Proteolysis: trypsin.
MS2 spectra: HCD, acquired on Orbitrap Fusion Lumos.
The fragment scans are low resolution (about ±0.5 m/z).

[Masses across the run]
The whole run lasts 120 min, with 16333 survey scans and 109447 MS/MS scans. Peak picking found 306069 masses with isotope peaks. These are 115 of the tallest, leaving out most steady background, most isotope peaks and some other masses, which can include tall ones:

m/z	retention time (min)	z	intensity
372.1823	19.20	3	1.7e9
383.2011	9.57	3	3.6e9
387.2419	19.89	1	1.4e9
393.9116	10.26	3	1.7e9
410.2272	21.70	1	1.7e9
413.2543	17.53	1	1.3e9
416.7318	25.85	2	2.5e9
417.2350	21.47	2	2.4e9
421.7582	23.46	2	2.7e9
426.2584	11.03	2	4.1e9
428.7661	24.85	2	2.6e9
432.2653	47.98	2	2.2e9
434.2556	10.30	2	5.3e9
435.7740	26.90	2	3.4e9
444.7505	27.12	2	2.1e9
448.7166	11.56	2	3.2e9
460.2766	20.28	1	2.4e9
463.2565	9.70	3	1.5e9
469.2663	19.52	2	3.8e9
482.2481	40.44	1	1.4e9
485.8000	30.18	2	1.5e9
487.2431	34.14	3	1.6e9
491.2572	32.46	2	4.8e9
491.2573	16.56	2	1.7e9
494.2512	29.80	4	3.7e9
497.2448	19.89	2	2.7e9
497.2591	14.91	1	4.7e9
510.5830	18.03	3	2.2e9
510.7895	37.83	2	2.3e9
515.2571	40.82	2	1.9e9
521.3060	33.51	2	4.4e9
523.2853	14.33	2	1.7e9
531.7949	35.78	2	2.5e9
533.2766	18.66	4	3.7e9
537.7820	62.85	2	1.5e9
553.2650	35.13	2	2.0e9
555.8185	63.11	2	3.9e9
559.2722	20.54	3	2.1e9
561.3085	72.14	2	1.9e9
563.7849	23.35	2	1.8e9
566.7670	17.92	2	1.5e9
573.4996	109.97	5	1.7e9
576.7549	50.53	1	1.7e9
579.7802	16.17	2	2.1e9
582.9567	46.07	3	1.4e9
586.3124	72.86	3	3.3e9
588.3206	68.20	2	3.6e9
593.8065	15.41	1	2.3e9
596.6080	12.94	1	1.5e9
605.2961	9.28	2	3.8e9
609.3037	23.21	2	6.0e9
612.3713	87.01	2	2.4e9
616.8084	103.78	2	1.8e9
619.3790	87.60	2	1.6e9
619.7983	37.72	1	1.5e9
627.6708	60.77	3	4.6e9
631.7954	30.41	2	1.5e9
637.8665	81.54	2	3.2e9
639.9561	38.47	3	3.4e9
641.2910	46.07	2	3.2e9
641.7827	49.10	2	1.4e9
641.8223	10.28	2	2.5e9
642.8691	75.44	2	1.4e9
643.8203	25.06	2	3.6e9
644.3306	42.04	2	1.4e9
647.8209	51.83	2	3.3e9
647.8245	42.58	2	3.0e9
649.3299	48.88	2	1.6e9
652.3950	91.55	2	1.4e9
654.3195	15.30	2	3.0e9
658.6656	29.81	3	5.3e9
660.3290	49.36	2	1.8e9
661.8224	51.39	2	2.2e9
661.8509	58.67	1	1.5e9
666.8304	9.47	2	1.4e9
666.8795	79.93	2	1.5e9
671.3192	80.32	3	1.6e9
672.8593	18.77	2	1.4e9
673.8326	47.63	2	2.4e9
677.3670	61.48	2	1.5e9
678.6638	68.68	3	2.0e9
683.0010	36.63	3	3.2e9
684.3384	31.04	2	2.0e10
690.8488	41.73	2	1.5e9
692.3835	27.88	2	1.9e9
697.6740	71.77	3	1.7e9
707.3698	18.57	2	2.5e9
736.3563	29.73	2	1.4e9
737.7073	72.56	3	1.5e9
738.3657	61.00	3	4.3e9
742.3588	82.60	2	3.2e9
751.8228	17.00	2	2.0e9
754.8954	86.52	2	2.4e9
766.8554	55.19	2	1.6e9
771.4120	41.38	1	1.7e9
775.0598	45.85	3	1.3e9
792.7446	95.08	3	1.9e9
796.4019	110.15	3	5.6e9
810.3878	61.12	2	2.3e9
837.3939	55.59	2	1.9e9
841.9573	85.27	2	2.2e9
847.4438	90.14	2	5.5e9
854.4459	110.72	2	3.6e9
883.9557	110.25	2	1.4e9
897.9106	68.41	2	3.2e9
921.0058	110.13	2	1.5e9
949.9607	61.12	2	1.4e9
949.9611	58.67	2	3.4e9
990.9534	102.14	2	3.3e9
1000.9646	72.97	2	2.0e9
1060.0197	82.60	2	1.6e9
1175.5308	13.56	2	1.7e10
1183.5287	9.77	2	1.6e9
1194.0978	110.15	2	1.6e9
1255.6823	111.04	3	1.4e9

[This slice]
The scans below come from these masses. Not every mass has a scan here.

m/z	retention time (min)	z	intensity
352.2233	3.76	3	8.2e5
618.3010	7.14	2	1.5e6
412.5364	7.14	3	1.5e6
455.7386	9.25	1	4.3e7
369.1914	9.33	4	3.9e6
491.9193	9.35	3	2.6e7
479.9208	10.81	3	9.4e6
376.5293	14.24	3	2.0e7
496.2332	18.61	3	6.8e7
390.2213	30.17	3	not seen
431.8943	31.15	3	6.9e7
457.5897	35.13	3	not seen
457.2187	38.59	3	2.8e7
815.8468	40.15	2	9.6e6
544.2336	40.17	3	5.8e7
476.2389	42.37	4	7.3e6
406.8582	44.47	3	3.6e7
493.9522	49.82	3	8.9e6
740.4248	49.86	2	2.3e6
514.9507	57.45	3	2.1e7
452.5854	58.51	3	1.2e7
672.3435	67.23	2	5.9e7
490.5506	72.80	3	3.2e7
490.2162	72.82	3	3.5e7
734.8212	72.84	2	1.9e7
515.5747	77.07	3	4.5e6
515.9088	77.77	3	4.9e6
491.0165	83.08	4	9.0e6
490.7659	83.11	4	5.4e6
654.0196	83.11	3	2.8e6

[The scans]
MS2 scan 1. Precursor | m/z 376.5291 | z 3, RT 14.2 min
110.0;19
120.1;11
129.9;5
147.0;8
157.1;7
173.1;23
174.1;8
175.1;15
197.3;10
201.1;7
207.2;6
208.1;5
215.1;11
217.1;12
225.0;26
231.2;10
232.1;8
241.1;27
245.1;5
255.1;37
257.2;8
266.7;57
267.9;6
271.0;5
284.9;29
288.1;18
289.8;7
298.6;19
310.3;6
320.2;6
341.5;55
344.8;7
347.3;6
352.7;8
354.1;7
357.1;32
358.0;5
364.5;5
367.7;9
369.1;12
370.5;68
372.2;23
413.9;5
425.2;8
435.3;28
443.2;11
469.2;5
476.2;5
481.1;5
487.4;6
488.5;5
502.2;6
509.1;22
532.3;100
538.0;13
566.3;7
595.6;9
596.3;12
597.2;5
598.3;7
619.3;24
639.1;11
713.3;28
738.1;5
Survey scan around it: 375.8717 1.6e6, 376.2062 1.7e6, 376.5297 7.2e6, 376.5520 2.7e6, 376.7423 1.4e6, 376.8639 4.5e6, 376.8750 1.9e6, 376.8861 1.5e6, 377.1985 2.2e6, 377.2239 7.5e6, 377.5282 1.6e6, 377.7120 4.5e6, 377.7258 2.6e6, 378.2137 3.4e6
Annotation:
y(1) +R: 175.1
y(2) +L: 288.1
y(3) +F: 435.3
y(4) +P: 532.3
y(4)^2: 266.7
y(5) +S: 619.3
y(5)^2: 310.3
b(2) +SH: 225.0
b(3) +F: 372.2
b(4) +H: 509.1
b(4)^2: 255.1
b(5) +S: 596.3
b(5)^2: 298.6
b(6)^2 +P: 347.3
y(1)-H2O: 157.1
y(7)-H2O^2: 443.2
b(3)-H2O: 354.1
parent-H2O^3: 370.5
imm. H: 110.0
imm. F: 120.1
b(5) M+1: 597.2
First choice: SHFHSPFLR
Estimated confidence: confident

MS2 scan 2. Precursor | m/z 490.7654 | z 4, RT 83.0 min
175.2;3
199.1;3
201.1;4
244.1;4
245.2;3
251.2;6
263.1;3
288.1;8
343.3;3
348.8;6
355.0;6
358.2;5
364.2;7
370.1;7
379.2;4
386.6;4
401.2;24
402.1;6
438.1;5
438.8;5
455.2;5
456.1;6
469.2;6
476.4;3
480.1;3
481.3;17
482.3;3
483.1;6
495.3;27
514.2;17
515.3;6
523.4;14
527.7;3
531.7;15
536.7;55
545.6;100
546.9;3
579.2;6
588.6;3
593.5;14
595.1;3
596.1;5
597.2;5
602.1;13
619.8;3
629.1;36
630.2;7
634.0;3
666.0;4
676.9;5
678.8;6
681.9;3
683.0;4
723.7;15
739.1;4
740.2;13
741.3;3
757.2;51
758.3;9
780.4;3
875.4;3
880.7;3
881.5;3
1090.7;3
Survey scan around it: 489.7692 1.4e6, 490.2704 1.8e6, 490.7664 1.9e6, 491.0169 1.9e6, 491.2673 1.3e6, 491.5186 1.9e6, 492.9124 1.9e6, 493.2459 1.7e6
Annotation:
y(1) +R: 175.2
y(2) +I: 288.1
y(3) +L: 401.2
y(4) +I: 514.2
y(5) +D: 629.1
y(6) +Q: 757.2
b(2) +LH: 251.2
b(8): 875.4
b(8)^2: 438.1
b(9)^2 +N: 495.3
b(10)^2 +T: 545.6
b(11)^2 +L: 602.1
b(13)^2 +QD: 723.7
b(14)^2 +I: 780.4
y(6)-NH3: 740.2
b(10)-H2O^2: 536.7
y(3) M+1: 402.1
y(4) M+1: 515.3
y(5) M+1: 630.2
y(6)-NH3 M+1: 741.3
y(6) M+1: 758.3
First choice: LHMGHALDNTLQDILIR
Estimated confidence: confident

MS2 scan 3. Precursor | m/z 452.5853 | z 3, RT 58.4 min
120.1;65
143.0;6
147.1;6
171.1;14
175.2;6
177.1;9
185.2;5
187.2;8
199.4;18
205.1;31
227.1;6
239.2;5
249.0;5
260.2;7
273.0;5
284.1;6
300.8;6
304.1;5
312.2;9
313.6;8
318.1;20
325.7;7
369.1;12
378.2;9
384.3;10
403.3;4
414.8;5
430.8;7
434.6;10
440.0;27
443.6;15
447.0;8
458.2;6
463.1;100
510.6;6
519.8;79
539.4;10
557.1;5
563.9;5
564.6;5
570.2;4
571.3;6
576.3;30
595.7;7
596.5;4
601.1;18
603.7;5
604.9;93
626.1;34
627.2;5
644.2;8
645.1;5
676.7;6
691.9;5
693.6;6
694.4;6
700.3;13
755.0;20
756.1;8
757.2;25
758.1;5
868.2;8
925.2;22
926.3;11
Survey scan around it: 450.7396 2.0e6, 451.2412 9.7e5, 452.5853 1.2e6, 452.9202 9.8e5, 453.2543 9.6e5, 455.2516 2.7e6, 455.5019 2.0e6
Annotation:
y(2) +HR: 312.2
y(3) +Q: 440.0
y(5) +SV: 626.1
y(5)^2: 313.6
y(6) +E: 755.0
y(6)^2: 378.2
y(7) +L: 868.2
y(7)^2: 434.6
y(8) +G: 925.2
y(8)^2: 463.1
y(9)^2 +I: 519.8
y(10)^2 +L: 576.3
y(11)^2 +G: 604.9
b(2) +FG: 205.1
b(3) +L: 318.1
b(6) +IGL: 601.1
y(6)-H2O^2: 369.1
imm. F: 120.1
y(5) M+1: 627.2
y(6) M+1: 756.1
y(8) M+1: 926.3
First choice: FGLIGLESVQHR
Estimated confidence: confident

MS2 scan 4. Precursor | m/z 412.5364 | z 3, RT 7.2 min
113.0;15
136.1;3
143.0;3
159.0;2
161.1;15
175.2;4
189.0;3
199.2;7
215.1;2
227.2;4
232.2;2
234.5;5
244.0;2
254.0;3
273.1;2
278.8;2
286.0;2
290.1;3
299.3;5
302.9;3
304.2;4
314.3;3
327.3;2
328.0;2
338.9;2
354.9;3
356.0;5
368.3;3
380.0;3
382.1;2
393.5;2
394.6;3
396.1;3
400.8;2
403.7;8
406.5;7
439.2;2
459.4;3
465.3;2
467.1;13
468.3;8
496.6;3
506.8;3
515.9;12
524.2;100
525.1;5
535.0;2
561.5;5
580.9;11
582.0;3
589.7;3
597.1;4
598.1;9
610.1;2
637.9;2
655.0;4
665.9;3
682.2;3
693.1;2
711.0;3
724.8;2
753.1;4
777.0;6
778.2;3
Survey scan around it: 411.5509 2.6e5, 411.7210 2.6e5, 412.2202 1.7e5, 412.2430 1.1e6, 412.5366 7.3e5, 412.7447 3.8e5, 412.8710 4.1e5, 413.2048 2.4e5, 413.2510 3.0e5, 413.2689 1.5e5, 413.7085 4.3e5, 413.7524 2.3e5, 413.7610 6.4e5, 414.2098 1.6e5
Annotation:
y(8)^2: 524.2
y(9)^2 +M: 589.7
b(2) +GM: 189.0
b(3) +N: 302.9
b(6) +RPV: 655.0
y(8)-NH3^2: 515.9
y(3) or y(7)^2: 467.1
y(4) or y(9)-H2O^2: 580.9
First choice: GMNRPVNYER
Estimated confidence: confident

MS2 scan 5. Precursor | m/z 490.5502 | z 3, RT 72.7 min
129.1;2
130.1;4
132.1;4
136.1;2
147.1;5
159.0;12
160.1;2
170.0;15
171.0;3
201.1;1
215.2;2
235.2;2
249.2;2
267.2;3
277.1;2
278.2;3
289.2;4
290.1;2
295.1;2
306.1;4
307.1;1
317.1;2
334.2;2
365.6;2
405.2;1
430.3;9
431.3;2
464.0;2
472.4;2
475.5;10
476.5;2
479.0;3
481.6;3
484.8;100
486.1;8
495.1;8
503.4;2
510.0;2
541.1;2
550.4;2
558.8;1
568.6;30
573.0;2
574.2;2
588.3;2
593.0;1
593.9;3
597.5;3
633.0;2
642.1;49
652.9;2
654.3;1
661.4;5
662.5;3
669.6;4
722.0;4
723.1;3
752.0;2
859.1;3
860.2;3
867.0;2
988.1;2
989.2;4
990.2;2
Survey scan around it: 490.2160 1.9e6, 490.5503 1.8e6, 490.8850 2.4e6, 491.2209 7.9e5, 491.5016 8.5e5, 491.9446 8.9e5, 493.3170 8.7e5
Annotation:
y(1) +K: 147.1
y(2) +M: 278.2
y(6)^2: 430.3
y(8)^2 +FE: 568.6
y(9)^2 +F: 642.1
y(1)-H2O: 129.1
y(1)-NH3: 130.1
a(2): 306.1
y(7)-H2O^2 or y(7)-NH3^2: 486.1
imm. W: 159.0
First choice: WFFEHEEWMK at M+1
Estimated confidence: confident

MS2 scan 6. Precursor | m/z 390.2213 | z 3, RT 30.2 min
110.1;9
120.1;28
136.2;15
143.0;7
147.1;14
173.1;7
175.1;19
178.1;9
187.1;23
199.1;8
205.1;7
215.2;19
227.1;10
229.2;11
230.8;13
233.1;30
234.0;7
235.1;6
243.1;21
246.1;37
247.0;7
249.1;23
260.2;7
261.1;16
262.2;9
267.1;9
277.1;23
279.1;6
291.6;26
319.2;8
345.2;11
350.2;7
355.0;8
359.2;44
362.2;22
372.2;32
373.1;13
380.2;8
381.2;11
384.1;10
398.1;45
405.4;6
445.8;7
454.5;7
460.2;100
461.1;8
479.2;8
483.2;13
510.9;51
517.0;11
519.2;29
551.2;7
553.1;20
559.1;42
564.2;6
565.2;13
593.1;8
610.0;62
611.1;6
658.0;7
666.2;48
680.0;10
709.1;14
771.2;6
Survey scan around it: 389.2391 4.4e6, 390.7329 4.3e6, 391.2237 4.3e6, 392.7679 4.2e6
Annotation:
y(1) +R: 175.1
y(2) +A: 246.1
y(3) +I: 359.2
y(4) +T: 460.2
y(4)^2: 230.8
y(5) +V: 559.1
y(9)^2: 519.2
b(2) +ME: 261.1
b(3) +H: 398.1
b(5) +IV: 610.0
b(6) +V: 709.1
b(6)^2: 355.0
y(8)-H2O^2: 445.8
b(2)-H2O: 243.1
a(2): 233.1
a(4): 483.2
imm. H: 110.1
y(4) M+1: 461.1
b(5) M+1: 611.1
First choice: MEHIVVTIAR
Estimated confidence: confident

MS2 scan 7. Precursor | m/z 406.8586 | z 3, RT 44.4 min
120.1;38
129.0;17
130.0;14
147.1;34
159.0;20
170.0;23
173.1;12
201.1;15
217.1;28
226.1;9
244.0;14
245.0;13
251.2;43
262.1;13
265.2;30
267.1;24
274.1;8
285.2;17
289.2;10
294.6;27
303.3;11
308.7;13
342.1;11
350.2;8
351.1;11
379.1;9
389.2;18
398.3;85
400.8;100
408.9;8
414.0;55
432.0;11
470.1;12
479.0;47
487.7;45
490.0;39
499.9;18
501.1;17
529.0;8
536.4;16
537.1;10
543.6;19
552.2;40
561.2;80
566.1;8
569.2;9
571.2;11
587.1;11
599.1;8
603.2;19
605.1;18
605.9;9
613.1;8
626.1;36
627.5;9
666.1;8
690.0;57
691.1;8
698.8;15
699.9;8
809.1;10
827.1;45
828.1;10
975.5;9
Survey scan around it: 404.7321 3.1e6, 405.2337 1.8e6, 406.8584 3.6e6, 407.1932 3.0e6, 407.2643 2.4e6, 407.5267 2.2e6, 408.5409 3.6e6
Annotation:
y(1) +K: 147.1
y(2) +D: 262.1
y(3) +C[Nethylmaleimide]: 490.0
y(4) +L: 603.2
y(5) +S: 690.0
y(6) +H: 827.1
y(6)^2: 414.0
y(7)^2 +F: 487.7
y(8)^2 +F: 561.2
b(4): 529.0
b(4)^2: 265.2
b(5)^2 +S: 308.7
b(7)^2 +LC[Nethylmaleimide]: 479.0
b(8)^2 +D: 537.1
y(1)-H2O: 129.0
y(2)-H2O: 244.0
b(7)-H2O^2: 470.1
parent-H2O^3: 400.8
imm. F: 120.1
y(5) M+1: 691.1
y(6) M+1: 828.1
First choice: PFFHSLC[Nethylmaleimide]DK
Estimated confidence: confident

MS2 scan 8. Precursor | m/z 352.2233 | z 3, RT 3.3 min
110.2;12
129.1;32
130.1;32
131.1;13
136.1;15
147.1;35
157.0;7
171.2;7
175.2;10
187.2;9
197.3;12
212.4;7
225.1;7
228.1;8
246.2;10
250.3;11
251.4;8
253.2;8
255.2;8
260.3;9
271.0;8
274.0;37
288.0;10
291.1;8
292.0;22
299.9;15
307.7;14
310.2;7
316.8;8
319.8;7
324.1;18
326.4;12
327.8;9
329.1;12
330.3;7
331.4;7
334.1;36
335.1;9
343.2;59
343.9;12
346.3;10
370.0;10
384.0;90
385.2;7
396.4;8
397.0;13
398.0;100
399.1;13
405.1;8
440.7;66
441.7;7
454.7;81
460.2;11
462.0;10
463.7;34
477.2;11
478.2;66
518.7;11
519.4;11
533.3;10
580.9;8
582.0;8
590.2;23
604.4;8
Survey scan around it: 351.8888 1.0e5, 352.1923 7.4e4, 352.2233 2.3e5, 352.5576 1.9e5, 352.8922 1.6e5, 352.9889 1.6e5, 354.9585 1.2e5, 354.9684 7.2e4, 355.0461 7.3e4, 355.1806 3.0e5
Annotation:
y(1) +K: 147.1
y(2) +L: 260.3
y(5)^2 +IRH: 334.1
y(6)^2 +T: 384.0
y(8)^2 +GT: 463.7
b(6)^2: 329.1
b(7)^2 +H: 398.0
b(8)^2 +L: 454.7
y(1)-H2O: 129.1
imm. H: 110.2
First choice: KGTTIRHLK at M+1
Estimated confidence: confident

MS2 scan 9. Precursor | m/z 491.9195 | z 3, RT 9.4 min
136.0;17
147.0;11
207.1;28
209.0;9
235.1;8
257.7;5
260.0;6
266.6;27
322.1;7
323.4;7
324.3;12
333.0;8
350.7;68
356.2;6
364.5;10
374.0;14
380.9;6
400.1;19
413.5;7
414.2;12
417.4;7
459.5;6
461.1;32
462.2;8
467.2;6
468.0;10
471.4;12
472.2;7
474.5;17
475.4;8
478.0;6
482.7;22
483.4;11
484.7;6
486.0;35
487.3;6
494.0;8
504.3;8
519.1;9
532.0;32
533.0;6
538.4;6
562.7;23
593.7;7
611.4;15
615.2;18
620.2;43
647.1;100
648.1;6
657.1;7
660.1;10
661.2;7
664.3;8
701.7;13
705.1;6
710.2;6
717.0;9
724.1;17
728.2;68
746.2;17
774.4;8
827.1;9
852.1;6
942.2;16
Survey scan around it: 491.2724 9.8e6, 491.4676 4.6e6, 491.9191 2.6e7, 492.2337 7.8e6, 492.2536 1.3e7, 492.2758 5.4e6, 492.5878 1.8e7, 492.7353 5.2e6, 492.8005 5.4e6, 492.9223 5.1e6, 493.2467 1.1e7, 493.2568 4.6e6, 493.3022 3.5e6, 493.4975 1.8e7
Annotation:
y(1) +K: 147.0
y(4) +SAR: 461.1
y(5) +A: 532.0
y(5)^2: 266.6
y(6) +D: 647.1
y(6)^2: 324.3
y(7) +V: 746.2
y(9)^2 +QL: 494.0
y(10)^2 +H: 562.7
y(11)^2 +D: 620.2
y(12)^2 +Y: 701.7
b(5): 615.2
b(6) +L: 728.2
b(7) +V: 827.1
b(7)^2: 414.2
b(8) +D: 942.2
b(8)^2: 471.4
b(12)^2: 664.3
b(6)-H2O: 710.2
b(6)^2 or y(7)-H2O^2: 364.5
y(3) or y(7)^2: 374.0
parent-H2O^3: 486.0
imm. Y: 136.0
y(4) M+1: 462.2
y(5) M+1: 533.0
y(6) M+1: 648.1
First choice: AYDHQLVDASARK
Estimated confidence: confident

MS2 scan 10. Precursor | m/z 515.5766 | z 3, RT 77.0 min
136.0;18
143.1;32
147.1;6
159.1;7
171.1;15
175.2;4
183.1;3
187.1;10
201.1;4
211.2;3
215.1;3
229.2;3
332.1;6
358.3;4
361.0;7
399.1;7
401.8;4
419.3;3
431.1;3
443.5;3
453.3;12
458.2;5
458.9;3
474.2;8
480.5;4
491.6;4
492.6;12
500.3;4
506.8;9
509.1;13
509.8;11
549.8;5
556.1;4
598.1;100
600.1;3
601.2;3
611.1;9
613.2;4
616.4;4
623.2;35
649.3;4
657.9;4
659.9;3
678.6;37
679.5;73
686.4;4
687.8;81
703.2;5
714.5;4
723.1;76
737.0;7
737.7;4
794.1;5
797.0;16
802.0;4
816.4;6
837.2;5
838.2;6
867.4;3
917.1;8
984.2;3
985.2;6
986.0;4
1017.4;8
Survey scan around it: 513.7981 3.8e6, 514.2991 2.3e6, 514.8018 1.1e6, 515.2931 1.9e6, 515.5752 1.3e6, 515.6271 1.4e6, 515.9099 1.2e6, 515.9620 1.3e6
Annotation:
y(1) +R: 175.2
y(2) +W: 361.0
y(3) +L: 474.2
y(4) +H: 611.1
y(5) +W: 797.0
y(5)^2: 399.1
y(7) +GY: 1017.4
y(7)^2: 509.1
y(8)^2 +C[Nethylmaleimide]: 623.2
y(9)^2 +E: 687.8
b(2) +AV: 171.1
a(2): 143.1
imm. Y: 136.0
imm. W: 159.1
First choice: AVEC[Nethylmaleimide]GYWHLWR
Estimated confidence: confident

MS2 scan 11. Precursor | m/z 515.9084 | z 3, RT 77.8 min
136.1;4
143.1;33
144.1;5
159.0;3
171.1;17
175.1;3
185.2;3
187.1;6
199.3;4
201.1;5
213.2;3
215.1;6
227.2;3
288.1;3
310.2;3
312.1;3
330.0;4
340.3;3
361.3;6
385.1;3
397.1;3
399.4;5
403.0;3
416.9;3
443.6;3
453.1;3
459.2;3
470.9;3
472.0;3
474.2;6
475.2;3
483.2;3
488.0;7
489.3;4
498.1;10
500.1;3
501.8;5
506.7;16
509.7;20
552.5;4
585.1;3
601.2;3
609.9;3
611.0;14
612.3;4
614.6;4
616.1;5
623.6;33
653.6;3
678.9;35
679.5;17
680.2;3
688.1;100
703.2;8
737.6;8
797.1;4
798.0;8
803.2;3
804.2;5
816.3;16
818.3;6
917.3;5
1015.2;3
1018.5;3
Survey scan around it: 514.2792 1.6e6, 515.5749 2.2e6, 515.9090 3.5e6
Annotation:
y(1) +R: 175.1
y(2) +W: 361.3
y(3) +L: 474.2
y(4) +H: 611.0
y(5)^2 +W: 399.4
y(8)^2 +C[Nethylmaleimide]GY: 623.6
y(9)^2 +E: 688.1
y(10)^2 +V: 737.6
b(2) +AV: 171.1
b(5) +EC[Nethylmaleimide]G: 585.1
y(9)-H2O^2: 678.9
a(2): 143.1
imm. Y: 136.1
imm. W: 159.0
First choice: AVEC[Nethylmaleimide]GYWHLWR at M+1
Estimated confidence: confident

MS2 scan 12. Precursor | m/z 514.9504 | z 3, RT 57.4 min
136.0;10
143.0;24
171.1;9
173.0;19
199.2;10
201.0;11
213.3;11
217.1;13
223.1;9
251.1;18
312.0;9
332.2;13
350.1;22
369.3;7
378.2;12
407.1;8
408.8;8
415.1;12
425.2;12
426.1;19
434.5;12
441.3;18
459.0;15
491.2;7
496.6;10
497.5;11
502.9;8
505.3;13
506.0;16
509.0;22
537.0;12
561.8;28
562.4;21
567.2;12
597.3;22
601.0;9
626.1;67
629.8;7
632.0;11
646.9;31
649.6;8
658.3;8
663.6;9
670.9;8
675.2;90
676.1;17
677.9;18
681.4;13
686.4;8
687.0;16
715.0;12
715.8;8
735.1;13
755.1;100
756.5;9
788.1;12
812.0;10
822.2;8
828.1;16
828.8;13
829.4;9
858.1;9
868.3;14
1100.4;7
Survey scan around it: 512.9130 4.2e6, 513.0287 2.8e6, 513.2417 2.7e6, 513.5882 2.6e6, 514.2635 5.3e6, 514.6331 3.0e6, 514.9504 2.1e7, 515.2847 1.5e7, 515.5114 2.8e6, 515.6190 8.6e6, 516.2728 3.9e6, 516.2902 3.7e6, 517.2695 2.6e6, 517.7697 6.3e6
Annotation:
y(2) +HR: 312.0
y(3) +N: 426.1
y(5) +SI: 626.1
y(6) +E: 755.1
y(6)^2: 378.2
y(7) +I: 868.3
y(7)^2: 434.5
y(8)^2 +I: 491.2
y(10)^2 +PD: 597.3
y(11)^2 +V: 646.9
b(2) +HI: 251.1
b(3) +V: 350.1
b(6) +PDI: 675.2
b(7) +I: 788.1
b(8)^2 +E: 459.0
b(9)^2 +S: 502.9
y(6)-H2O^2: 369.3
parent-H2O^3: 509.0
b(6) M+1: 676.1
First choice: HIVPDIIESINHR
Estimated confidence: confident

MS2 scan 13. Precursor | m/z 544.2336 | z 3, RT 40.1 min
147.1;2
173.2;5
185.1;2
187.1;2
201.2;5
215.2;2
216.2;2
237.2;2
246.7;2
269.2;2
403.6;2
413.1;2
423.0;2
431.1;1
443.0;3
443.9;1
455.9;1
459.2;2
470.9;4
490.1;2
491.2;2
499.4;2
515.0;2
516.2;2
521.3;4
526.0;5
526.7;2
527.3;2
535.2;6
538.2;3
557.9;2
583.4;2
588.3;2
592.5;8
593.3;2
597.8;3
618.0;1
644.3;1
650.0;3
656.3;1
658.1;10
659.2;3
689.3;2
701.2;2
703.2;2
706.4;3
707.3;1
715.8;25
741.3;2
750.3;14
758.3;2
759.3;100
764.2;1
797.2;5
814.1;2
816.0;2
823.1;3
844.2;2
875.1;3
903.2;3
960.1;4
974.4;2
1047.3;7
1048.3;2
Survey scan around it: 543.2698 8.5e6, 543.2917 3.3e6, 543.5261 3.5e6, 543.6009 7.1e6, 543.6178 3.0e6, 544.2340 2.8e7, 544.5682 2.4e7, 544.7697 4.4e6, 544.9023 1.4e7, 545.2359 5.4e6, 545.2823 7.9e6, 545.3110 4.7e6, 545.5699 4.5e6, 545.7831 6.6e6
Annotation:
y(5): 650.0
y(6) +F: 797.2
y(7) +Y: 960.1
y(8) +S: 1047.3
y(9)^2 +H: 592.5
y(10)^2 +M: 658.1
y(11)^2 +D: 715.8
y(12)^2 +S: 759.3
b(2) +IS: 201.2
y(12)-H2O^2: 750.3
parent-H2O^3: 538.2
y(8) M+1: 1048.3
First choice: ISDMHSYFEENMK
Estimated confidence: confident

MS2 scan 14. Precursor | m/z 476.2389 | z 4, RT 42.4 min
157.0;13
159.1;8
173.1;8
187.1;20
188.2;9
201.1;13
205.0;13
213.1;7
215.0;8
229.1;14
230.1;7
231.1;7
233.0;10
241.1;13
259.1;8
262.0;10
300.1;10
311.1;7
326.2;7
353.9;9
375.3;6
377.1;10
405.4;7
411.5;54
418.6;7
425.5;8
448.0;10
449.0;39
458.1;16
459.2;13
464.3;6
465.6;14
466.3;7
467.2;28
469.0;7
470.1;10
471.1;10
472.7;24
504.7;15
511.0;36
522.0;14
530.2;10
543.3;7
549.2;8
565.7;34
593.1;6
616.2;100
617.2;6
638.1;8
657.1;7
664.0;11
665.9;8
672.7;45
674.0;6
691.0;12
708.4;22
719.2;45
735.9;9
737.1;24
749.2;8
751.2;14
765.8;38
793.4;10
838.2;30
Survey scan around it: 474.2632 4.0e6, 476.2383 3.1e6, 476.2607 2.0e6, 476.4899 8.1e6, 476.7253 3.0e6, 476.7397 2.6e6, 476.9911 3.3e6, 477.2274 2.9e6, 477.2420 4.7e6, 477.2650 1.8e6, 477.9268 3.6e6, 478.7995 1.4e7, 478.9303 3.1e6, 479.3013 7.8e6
Annotation:
y(3)^2 +HLR: 213.1
y(4)^2 +P: 262.0
y(7) +AEA: 793.4
y(8)^2 +H: 465.6
y(8)^3: 311.1
y(10)^2 +AE: 565.7
y(11)^2 +T: 616.2
y(11)^3: 411.5
y(12)^2 +L: 672.7
y(12)^3: 449.0
y(13)^2 +A: 708.4
b(2) +EE: 259.1
b(13)^2: 691.0
y(1)-H2O: 157.0
b(2)-H2O: 241.1
a(2): 231.1
y(9)^2 or a(5): 530.2
First choice: EEVEALTAEHAEAPHLR
Estimated confidence: confident

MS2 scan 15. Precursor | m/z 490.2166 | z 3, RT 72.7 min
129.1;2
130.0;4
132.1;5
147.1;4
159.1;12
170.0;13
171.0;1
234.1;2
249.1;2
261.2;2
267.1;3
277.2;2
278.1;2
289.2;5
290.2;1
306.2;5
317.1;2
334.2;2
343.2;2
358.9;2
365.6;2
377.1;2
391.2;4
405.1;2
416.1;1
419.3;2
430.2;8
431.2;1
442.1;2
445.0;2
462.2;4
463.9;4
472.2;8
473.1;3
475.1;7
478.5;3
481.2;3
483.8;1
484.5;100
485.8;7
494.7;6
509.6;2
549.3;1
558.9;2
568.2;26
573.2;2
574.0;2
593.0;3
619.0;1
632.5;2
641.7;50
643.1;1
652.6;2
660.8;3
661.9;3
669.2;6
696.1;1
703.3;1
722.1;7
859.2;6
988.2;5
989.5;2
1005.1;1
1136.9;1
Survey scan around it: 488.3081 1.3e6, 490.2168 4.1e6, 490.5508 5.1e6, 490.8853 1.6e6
Annotation:
y(1) +K: 147.1
y(2) +M: 278.1
y(3) +W: 463.9
y(4) +E: 593.0
y(5) +E: 722.1
y(6) +H: 859.2
y(7) +E: 988.2
y(8)^2 +F: 568.2
y(9)^2 +F: 641.7
b(3) +WFF: 481.2
imm. W: 159.1
First choice: WFFEHEEWMK
Estimated confidence: confident

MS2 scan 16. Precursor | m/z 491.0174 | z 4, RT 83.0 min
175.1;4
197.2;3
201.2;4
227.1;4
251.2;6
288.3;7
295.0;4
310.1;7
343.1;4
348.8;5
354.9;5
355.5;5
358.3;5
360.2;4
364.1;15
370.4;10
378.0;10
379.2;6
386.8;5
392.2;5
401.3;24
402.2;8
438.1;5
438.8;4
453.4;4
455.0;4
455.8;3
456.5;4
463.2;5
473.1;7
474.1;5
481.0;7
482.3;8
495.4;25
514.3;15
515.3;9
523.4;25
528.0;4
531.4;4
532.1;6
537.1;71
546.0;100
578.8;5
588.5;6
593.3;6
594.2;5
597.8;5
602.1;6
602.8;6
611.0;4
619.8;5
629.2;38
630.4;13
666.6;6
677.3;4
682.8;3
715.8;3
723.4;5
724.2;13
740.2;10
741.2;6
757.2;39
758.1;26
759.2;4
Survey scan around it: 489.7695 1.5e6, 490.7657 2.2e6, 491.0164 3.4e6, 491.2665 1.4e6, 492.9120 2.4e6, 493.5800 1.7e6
Annotation:
y(1) +R: 175.1
y(2) +I: 288.3
y(3) +L: 401.3
y(4) +I: 514.3
y(5) +D: 629.2
y(6) +Q: 757.2
b(2) +LH: 251.2
b(9)^2: 495.4
b(10)^2 +T: 546.0
b(13)^2 +LQD: 724.2
y(6)-NH3: 740.2
b(3)-H2O or b(10)^3: 364.1
b(10)-H2O^2 or b(10)-NH3^2: 537.1
y(3) M+1: 402.2
y(5) M+1: 630.4
y(6)-NH3 M+1: 741.2
First choice: LHMGHALDNTLQDILIR at M+1
Estimated confidence: confident

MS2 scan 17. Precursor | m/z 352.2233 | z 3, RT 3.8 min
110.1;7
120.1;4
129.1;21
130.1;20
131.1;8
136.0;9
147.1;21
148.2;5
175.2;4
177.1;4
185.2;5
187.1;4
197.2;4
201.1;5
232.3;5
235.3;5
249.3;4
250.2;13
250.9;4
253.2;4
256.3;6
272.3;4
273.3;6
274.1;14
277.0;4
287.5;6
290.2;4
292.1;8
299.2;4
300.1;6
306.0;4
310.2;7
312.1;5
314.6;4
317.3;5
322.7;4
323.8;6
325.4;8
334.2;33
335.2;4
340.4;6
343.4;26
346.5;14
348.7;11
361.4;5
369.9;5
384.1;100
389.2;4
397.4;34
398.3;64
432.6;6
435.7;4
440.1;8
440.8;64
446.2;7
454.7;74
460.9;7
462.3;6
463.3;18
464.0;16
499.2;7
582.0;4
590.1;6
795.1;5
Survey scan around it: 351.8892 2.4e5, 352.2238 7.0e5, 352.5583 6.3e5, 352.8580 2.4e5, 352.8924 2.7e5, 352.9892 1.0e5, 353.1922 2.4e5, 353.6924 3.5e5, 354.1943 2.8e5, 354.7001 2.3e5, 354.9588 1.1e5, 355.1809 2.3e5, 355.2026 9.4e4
Annotation:
y(1) +K: 147.1
y(3) +HL: 397.4
y(5)^2 +IR: 334.2
y(6)^2 +T: 384.1
y(8)^2 +GT: 463.3
b(8)^2: 454.7
y(1)-H2O: 129.1
imm. H: 110.1
First choice: KGTTIRHLK at M+1
Estimated confidence: confident

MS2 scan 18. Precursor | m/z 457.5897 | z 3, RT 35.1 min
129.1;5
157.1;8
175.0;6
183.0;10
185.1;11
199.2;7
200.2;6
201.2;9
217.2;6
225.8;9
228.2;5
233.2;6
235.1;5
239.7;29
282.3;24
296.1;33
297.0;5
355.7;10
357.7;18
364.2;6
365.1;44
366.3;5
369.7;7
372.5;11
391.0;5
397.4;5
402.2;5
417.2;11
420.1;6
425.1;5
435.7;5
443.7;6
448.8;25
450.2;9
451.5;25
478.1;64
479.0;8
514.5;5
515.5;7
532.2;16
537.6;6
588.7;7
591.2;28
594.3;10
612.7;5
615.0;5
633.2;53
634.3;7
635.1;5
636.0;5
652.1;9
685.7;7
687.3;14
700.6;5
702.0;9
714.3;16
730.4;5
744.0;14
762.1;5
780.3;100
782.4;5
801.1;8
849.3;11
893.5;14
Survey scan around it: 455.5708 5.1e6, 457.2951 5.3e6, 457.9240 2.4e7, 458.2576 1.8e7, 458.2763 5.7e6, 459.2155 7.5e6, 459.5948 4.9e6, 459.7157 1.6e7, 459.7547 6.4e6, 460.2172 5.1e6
Annotation:
y(1) +R: 175.0
y(3) +LE: 417.2
y(4) +D: 532.2
y(5) +T: 633.2
y(6) +F: 780.3
y(7) +L: 893.5
b(3) +RAH: 365.1
b(3)^2: 183.0
b(4)^2 +L: 239.7
b(5) +L: 591.2
b(5)^2: 296.1
b(6)^2 +F: 369.7
b(7)^2 +T: 420.1
y(1)-H2O: 157.1
a(1): 129.1
a(4): 450.2
b(4) or b(8)^2: 478.1
parent-H2O^3: 451.5
b(3) M+1: 366.3
y(5) M+1: 634.3
First choice: RAHLLFTDLER
Estimated confidence: confident

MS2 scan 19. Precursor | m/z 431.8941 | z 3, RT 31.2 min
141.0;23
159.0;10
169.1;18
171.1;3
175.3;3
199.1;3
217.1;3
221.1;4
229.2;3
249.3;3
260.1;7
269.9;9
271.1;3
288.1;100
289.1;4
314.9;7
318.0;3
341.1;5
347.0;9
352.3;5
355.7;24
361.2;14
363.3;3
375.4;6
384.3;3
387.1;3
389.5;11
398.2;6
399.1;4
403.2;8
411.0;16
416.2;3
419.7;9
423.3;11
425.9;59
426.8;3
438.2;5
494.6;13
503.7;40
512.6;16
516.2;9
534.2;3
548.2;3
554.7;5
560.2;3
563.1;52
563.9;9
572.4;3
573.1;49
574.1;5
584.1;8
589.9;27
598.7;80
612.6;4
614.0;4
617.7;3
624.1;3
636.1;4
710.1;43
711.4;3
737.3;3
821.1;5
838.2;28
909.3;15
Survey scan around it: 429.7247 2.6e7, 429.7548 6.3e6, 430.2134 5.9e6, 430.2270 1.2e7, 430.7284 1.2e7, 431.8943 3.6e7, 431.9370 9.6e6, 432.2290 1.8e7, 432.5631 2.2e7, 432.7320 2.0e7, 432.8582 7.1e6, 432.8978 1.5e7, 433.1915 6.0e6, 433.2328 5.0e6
Annotation:
y(2) +LR: 288.1
y(3) +D: 403.2
y(4) +L: 516.2
y(5) +G: 573.1
y(6) +H: 710.1
y(6)^2: 355.7
y(7) +Q: 838.2
y(7)^2: 419.7
y(8)^2 +W: 512.6
y(9)^2 +T: 563.1
y(10)^2 +A: 598.7
b(2) +PA: 169.1
b(3) +T: 269.9
b(5) +WQ: 584.1
b(6)^2 +H: 361.2
b(7)^2 +G: 389.5
b(9)^2 +LD: 503.7
b(10)^2 +L: 560.2
b(9)-H2O^2: 494.6
a(2): 141.0
parent-H2O^3: 425.9
imm. W: 159.0
y(5) M+1: 574.1
First choice: PATWQHGLDLR
Estimated confidence: confident

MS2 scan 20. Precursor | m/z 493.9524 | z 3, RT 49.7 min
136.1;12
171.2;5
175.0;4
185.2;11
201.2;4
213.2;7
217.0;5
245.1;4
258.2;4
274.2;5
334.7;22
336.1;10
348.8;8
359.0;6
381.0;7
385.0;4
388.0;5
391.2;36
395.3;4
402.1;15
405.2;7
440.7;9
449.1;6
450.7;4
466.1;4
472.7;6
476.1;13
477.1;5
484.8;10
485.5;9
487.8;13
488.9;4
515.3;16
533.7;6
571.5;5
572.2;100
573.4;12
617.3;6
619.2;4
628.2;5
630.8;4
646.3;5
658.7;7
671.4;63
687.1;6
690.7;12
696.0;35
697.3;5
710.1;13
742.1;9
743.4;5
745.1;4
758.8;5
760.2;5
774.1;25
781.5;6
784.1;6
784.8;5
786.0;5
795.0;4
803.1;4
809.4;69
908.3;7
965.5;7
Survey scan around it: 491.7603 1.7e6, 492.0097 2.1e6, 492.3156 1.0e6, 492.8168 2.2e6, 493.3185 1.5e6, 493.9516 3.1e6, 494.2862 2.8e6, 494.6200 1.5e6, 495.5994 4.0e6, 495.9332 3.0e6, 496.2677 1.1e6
Annotation:
y(1) +R: 175.0
y(2) +V: 274.2
y(3) +Q: 402.1
y(4) +L: 515.3
y(5) +G: 572.2
y(6) +V: 671.4
y(6)^2: 336.1
y(11)^2: 690.7
b(5): 696.0
b(6) +I: 809.4
b(6)^2: 405.2
b(7) +V: 908.3
b(8) +G: 965.5
imm. Y: 136.1
y(5) M+1: 573.4
First choice: VNRYYIVGLQVR
Estimated confidence: confident

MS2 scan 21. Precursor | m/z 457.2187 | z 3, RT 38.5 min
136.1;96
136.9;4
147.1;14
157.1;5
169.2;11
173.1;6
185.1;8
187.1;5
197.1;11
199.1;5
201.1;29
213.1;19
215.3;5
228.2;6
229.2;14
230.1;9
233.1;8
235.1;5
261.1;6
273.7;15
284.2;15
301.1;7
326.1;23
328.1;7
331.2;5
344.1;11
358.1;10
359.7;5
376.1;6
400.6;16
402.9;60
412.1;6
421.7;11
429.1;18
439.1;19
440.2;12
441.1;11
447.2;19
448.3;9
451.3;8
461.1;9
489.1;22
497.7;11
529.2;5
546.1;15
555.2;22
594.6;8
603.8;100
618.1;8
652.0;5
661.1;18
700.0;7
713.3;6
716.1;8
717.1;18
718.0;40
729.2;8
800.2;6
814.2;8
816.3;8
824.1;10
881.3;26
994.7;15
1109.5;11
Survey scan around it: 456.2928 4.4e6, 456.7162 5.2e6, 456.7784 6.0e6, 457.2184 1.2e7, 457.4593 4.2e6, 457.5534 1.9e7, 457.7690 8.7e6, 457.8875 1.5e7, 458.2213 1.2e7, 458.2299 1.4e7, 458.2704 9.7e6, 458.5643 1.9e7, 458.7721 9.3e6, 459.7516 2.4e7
Annotation:
y(1) +K: 147.1
y(2) +H: 284.2
y(3) +Y: 447.2
y(4) +V: 546.1
y(4)^2: 273.7
y(5) +D: 661.1
y(5)^2: 331.2
y(6) +G: 718.0
y(6)^2: 359.7
y(7) +Y: 881.3
y(8)^2 +L: 497.7
y(9) +D: 1109.5
y(9)^2: 555.2
y(10)^2 +P: 603.8
y(10)^3: 402.9
b(2) +YP: 261.1
b(3) +D: 376.1
b(4) +L: 489.1
b(7) +YGD: 824.1
y(3)-H2O: 429.1
y(4)-NH3: 529.2
b(3)-H2O: 358.1
a(2): 233.1
a(4): 461.1
parent-H2O^3: 451.3
imm. Y: 136.1
First choice: YPDLYGDVYHK
Estimated confidence: confident

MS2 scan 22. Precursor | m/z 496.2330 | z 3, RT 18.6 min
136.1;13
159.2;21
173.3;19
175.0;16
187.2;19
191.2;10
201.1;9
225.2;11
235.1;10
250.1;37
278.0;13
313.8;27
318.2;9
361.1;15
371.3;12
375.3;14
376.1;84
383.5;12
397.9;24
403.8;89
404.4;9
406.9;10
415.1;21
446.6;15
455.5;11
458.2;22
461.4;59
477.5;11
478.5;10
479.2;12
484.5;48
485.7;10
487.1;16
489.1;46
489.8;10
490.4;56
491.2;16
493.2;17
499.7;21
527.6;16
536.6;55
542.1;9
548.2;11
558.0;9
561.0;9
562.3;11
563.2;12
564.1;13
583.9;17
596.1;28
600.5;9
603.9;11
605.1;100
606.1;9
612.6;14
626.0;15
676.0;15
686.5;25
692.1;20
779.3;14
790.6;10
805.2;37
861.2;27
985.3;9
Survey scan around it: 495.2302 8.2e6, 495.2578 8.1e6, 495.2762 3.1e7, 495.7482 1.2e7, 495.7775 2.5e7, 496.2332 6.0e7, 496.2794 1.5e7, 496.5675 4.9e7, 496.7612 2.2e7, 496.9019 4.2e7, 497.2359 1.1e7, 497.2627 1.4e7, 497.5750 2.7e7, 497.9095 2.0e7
Annotation:
y(1) +R: 175.0
y(4) +GSG: 376.1
y(5) +L: 489.1
y(6)^2 +H: 313.8
y(9) +LMD: 985.3
y(9)^2: 493.2
y(10)^2 +S: 536.6
y(11)^2 +H: 605.1
y(11)^3: 403.8
b(2) +NY: 278.0
b(3) +H: 415.1
b(7): 861.2
b(8)^2 +H: 499.7
a(2): 250.1
y(7)^2 or b(9)^3: 371.3
parent-H2O^3: 490.4
imm. Y: 136.1
First choice: NYHSLMDHLGSGR
Estimated confidence: confident

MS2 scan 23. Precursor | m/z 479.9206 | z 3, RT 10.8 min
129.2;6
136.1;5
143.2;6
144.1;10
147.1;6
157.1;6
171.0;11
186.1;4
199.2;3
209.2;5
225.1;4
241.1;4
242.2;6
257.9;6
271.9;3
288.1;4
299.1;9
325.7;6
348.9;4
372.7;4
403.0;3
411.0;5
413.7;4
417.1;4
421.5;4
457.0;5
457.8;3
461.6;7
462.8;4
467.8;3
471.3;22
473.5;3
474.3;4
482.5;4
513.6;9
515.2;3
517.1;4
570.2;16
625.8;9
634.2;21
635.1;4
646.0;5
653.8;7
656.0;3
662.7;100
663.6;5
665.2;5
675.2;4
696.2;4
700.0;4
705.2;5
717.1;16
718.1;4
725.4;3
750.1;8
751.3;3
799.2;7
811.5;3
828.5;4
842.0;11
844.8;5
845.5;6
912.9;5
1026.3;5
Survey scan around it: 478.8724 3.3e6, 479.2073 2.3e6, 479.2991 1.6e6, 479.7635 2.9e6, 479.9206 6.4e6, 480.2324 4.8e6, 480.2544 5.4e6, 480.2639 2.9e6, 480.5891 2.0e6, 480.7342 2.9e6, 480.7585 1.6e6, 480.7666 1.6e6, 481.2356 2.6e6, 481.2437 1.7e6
Annotation:
y(1) +K: 147.1
y(5): 705.2
y(9)^2: 570.2
y(10)^2 +Q: 634.2
y(11)^2 +G: 662.7
b(2) +IG: 171.0
b(3) +Q: 299.1
y(8)^2 or b(9)^2: 513.6
y(10)-NH3^2 or y(10)-H2O^2: 625.8
imm. Y: 136.1
First choice: IGQIIAHEYHEK
Estimated confidence: confident

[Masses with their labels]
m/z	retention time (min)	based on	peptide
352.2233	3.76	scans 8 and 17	KGTTIRHLK at M+1
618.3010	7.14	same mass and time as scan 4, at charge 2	GMNRPVNYER
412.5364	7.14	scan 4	GMNRPVNYER
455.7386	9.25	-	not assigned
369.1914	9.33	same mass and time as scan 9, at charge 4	AYDHQLVDASARK
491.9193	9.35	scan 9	AYDHQLVDASARK
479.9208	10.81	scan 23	IGQIIAHEYHEK
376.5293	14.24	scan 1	SHFHSPFLR
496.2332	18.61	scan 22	NYHSLMDHLGSGR
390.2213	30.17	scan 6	MEHIVVTIAR
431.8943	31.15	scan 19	PATWQHGLDLR
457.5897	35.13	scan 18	RAHLLFTDLER
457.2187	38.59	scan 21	YPDLYGDVYHK
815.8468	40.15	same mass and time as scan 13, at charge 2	ISDMHSYFEENMK
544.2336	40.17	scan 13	ISDMHSYFEENMK
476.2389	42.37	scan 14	EEVEALTAEHAEAPHLR
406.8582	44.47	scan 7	PFFHSLC[Nethylmaleimide]DK
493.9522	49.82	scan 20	VNRYYIVGLQVR
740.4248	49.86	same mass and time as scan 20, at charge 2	VNRYYIVGLQVR
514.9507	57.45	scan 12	HIVPDIIESINHR
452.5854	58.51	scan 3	FGLIGLESVQHR
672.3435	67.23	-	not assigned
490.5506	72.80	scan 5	WFFEHEEWMK at M+1
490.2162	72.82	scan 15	WFFEHEEWMK
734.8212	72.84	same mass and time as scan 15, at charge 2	WFFEHEEWMK
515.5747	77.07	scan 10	AVEC[Nethylmaleimide]GYWHLWR
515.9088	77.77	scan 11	AVEC[Nethylmaleimide]GYWHLWR at M+1
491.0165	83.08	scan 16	LHMGHALDNTLQDILIR at M+1
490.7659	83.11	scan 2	LHMGHALDNTLQDILIR
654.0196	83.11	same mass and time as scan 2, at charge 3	LHMGHALDNTLQDILIR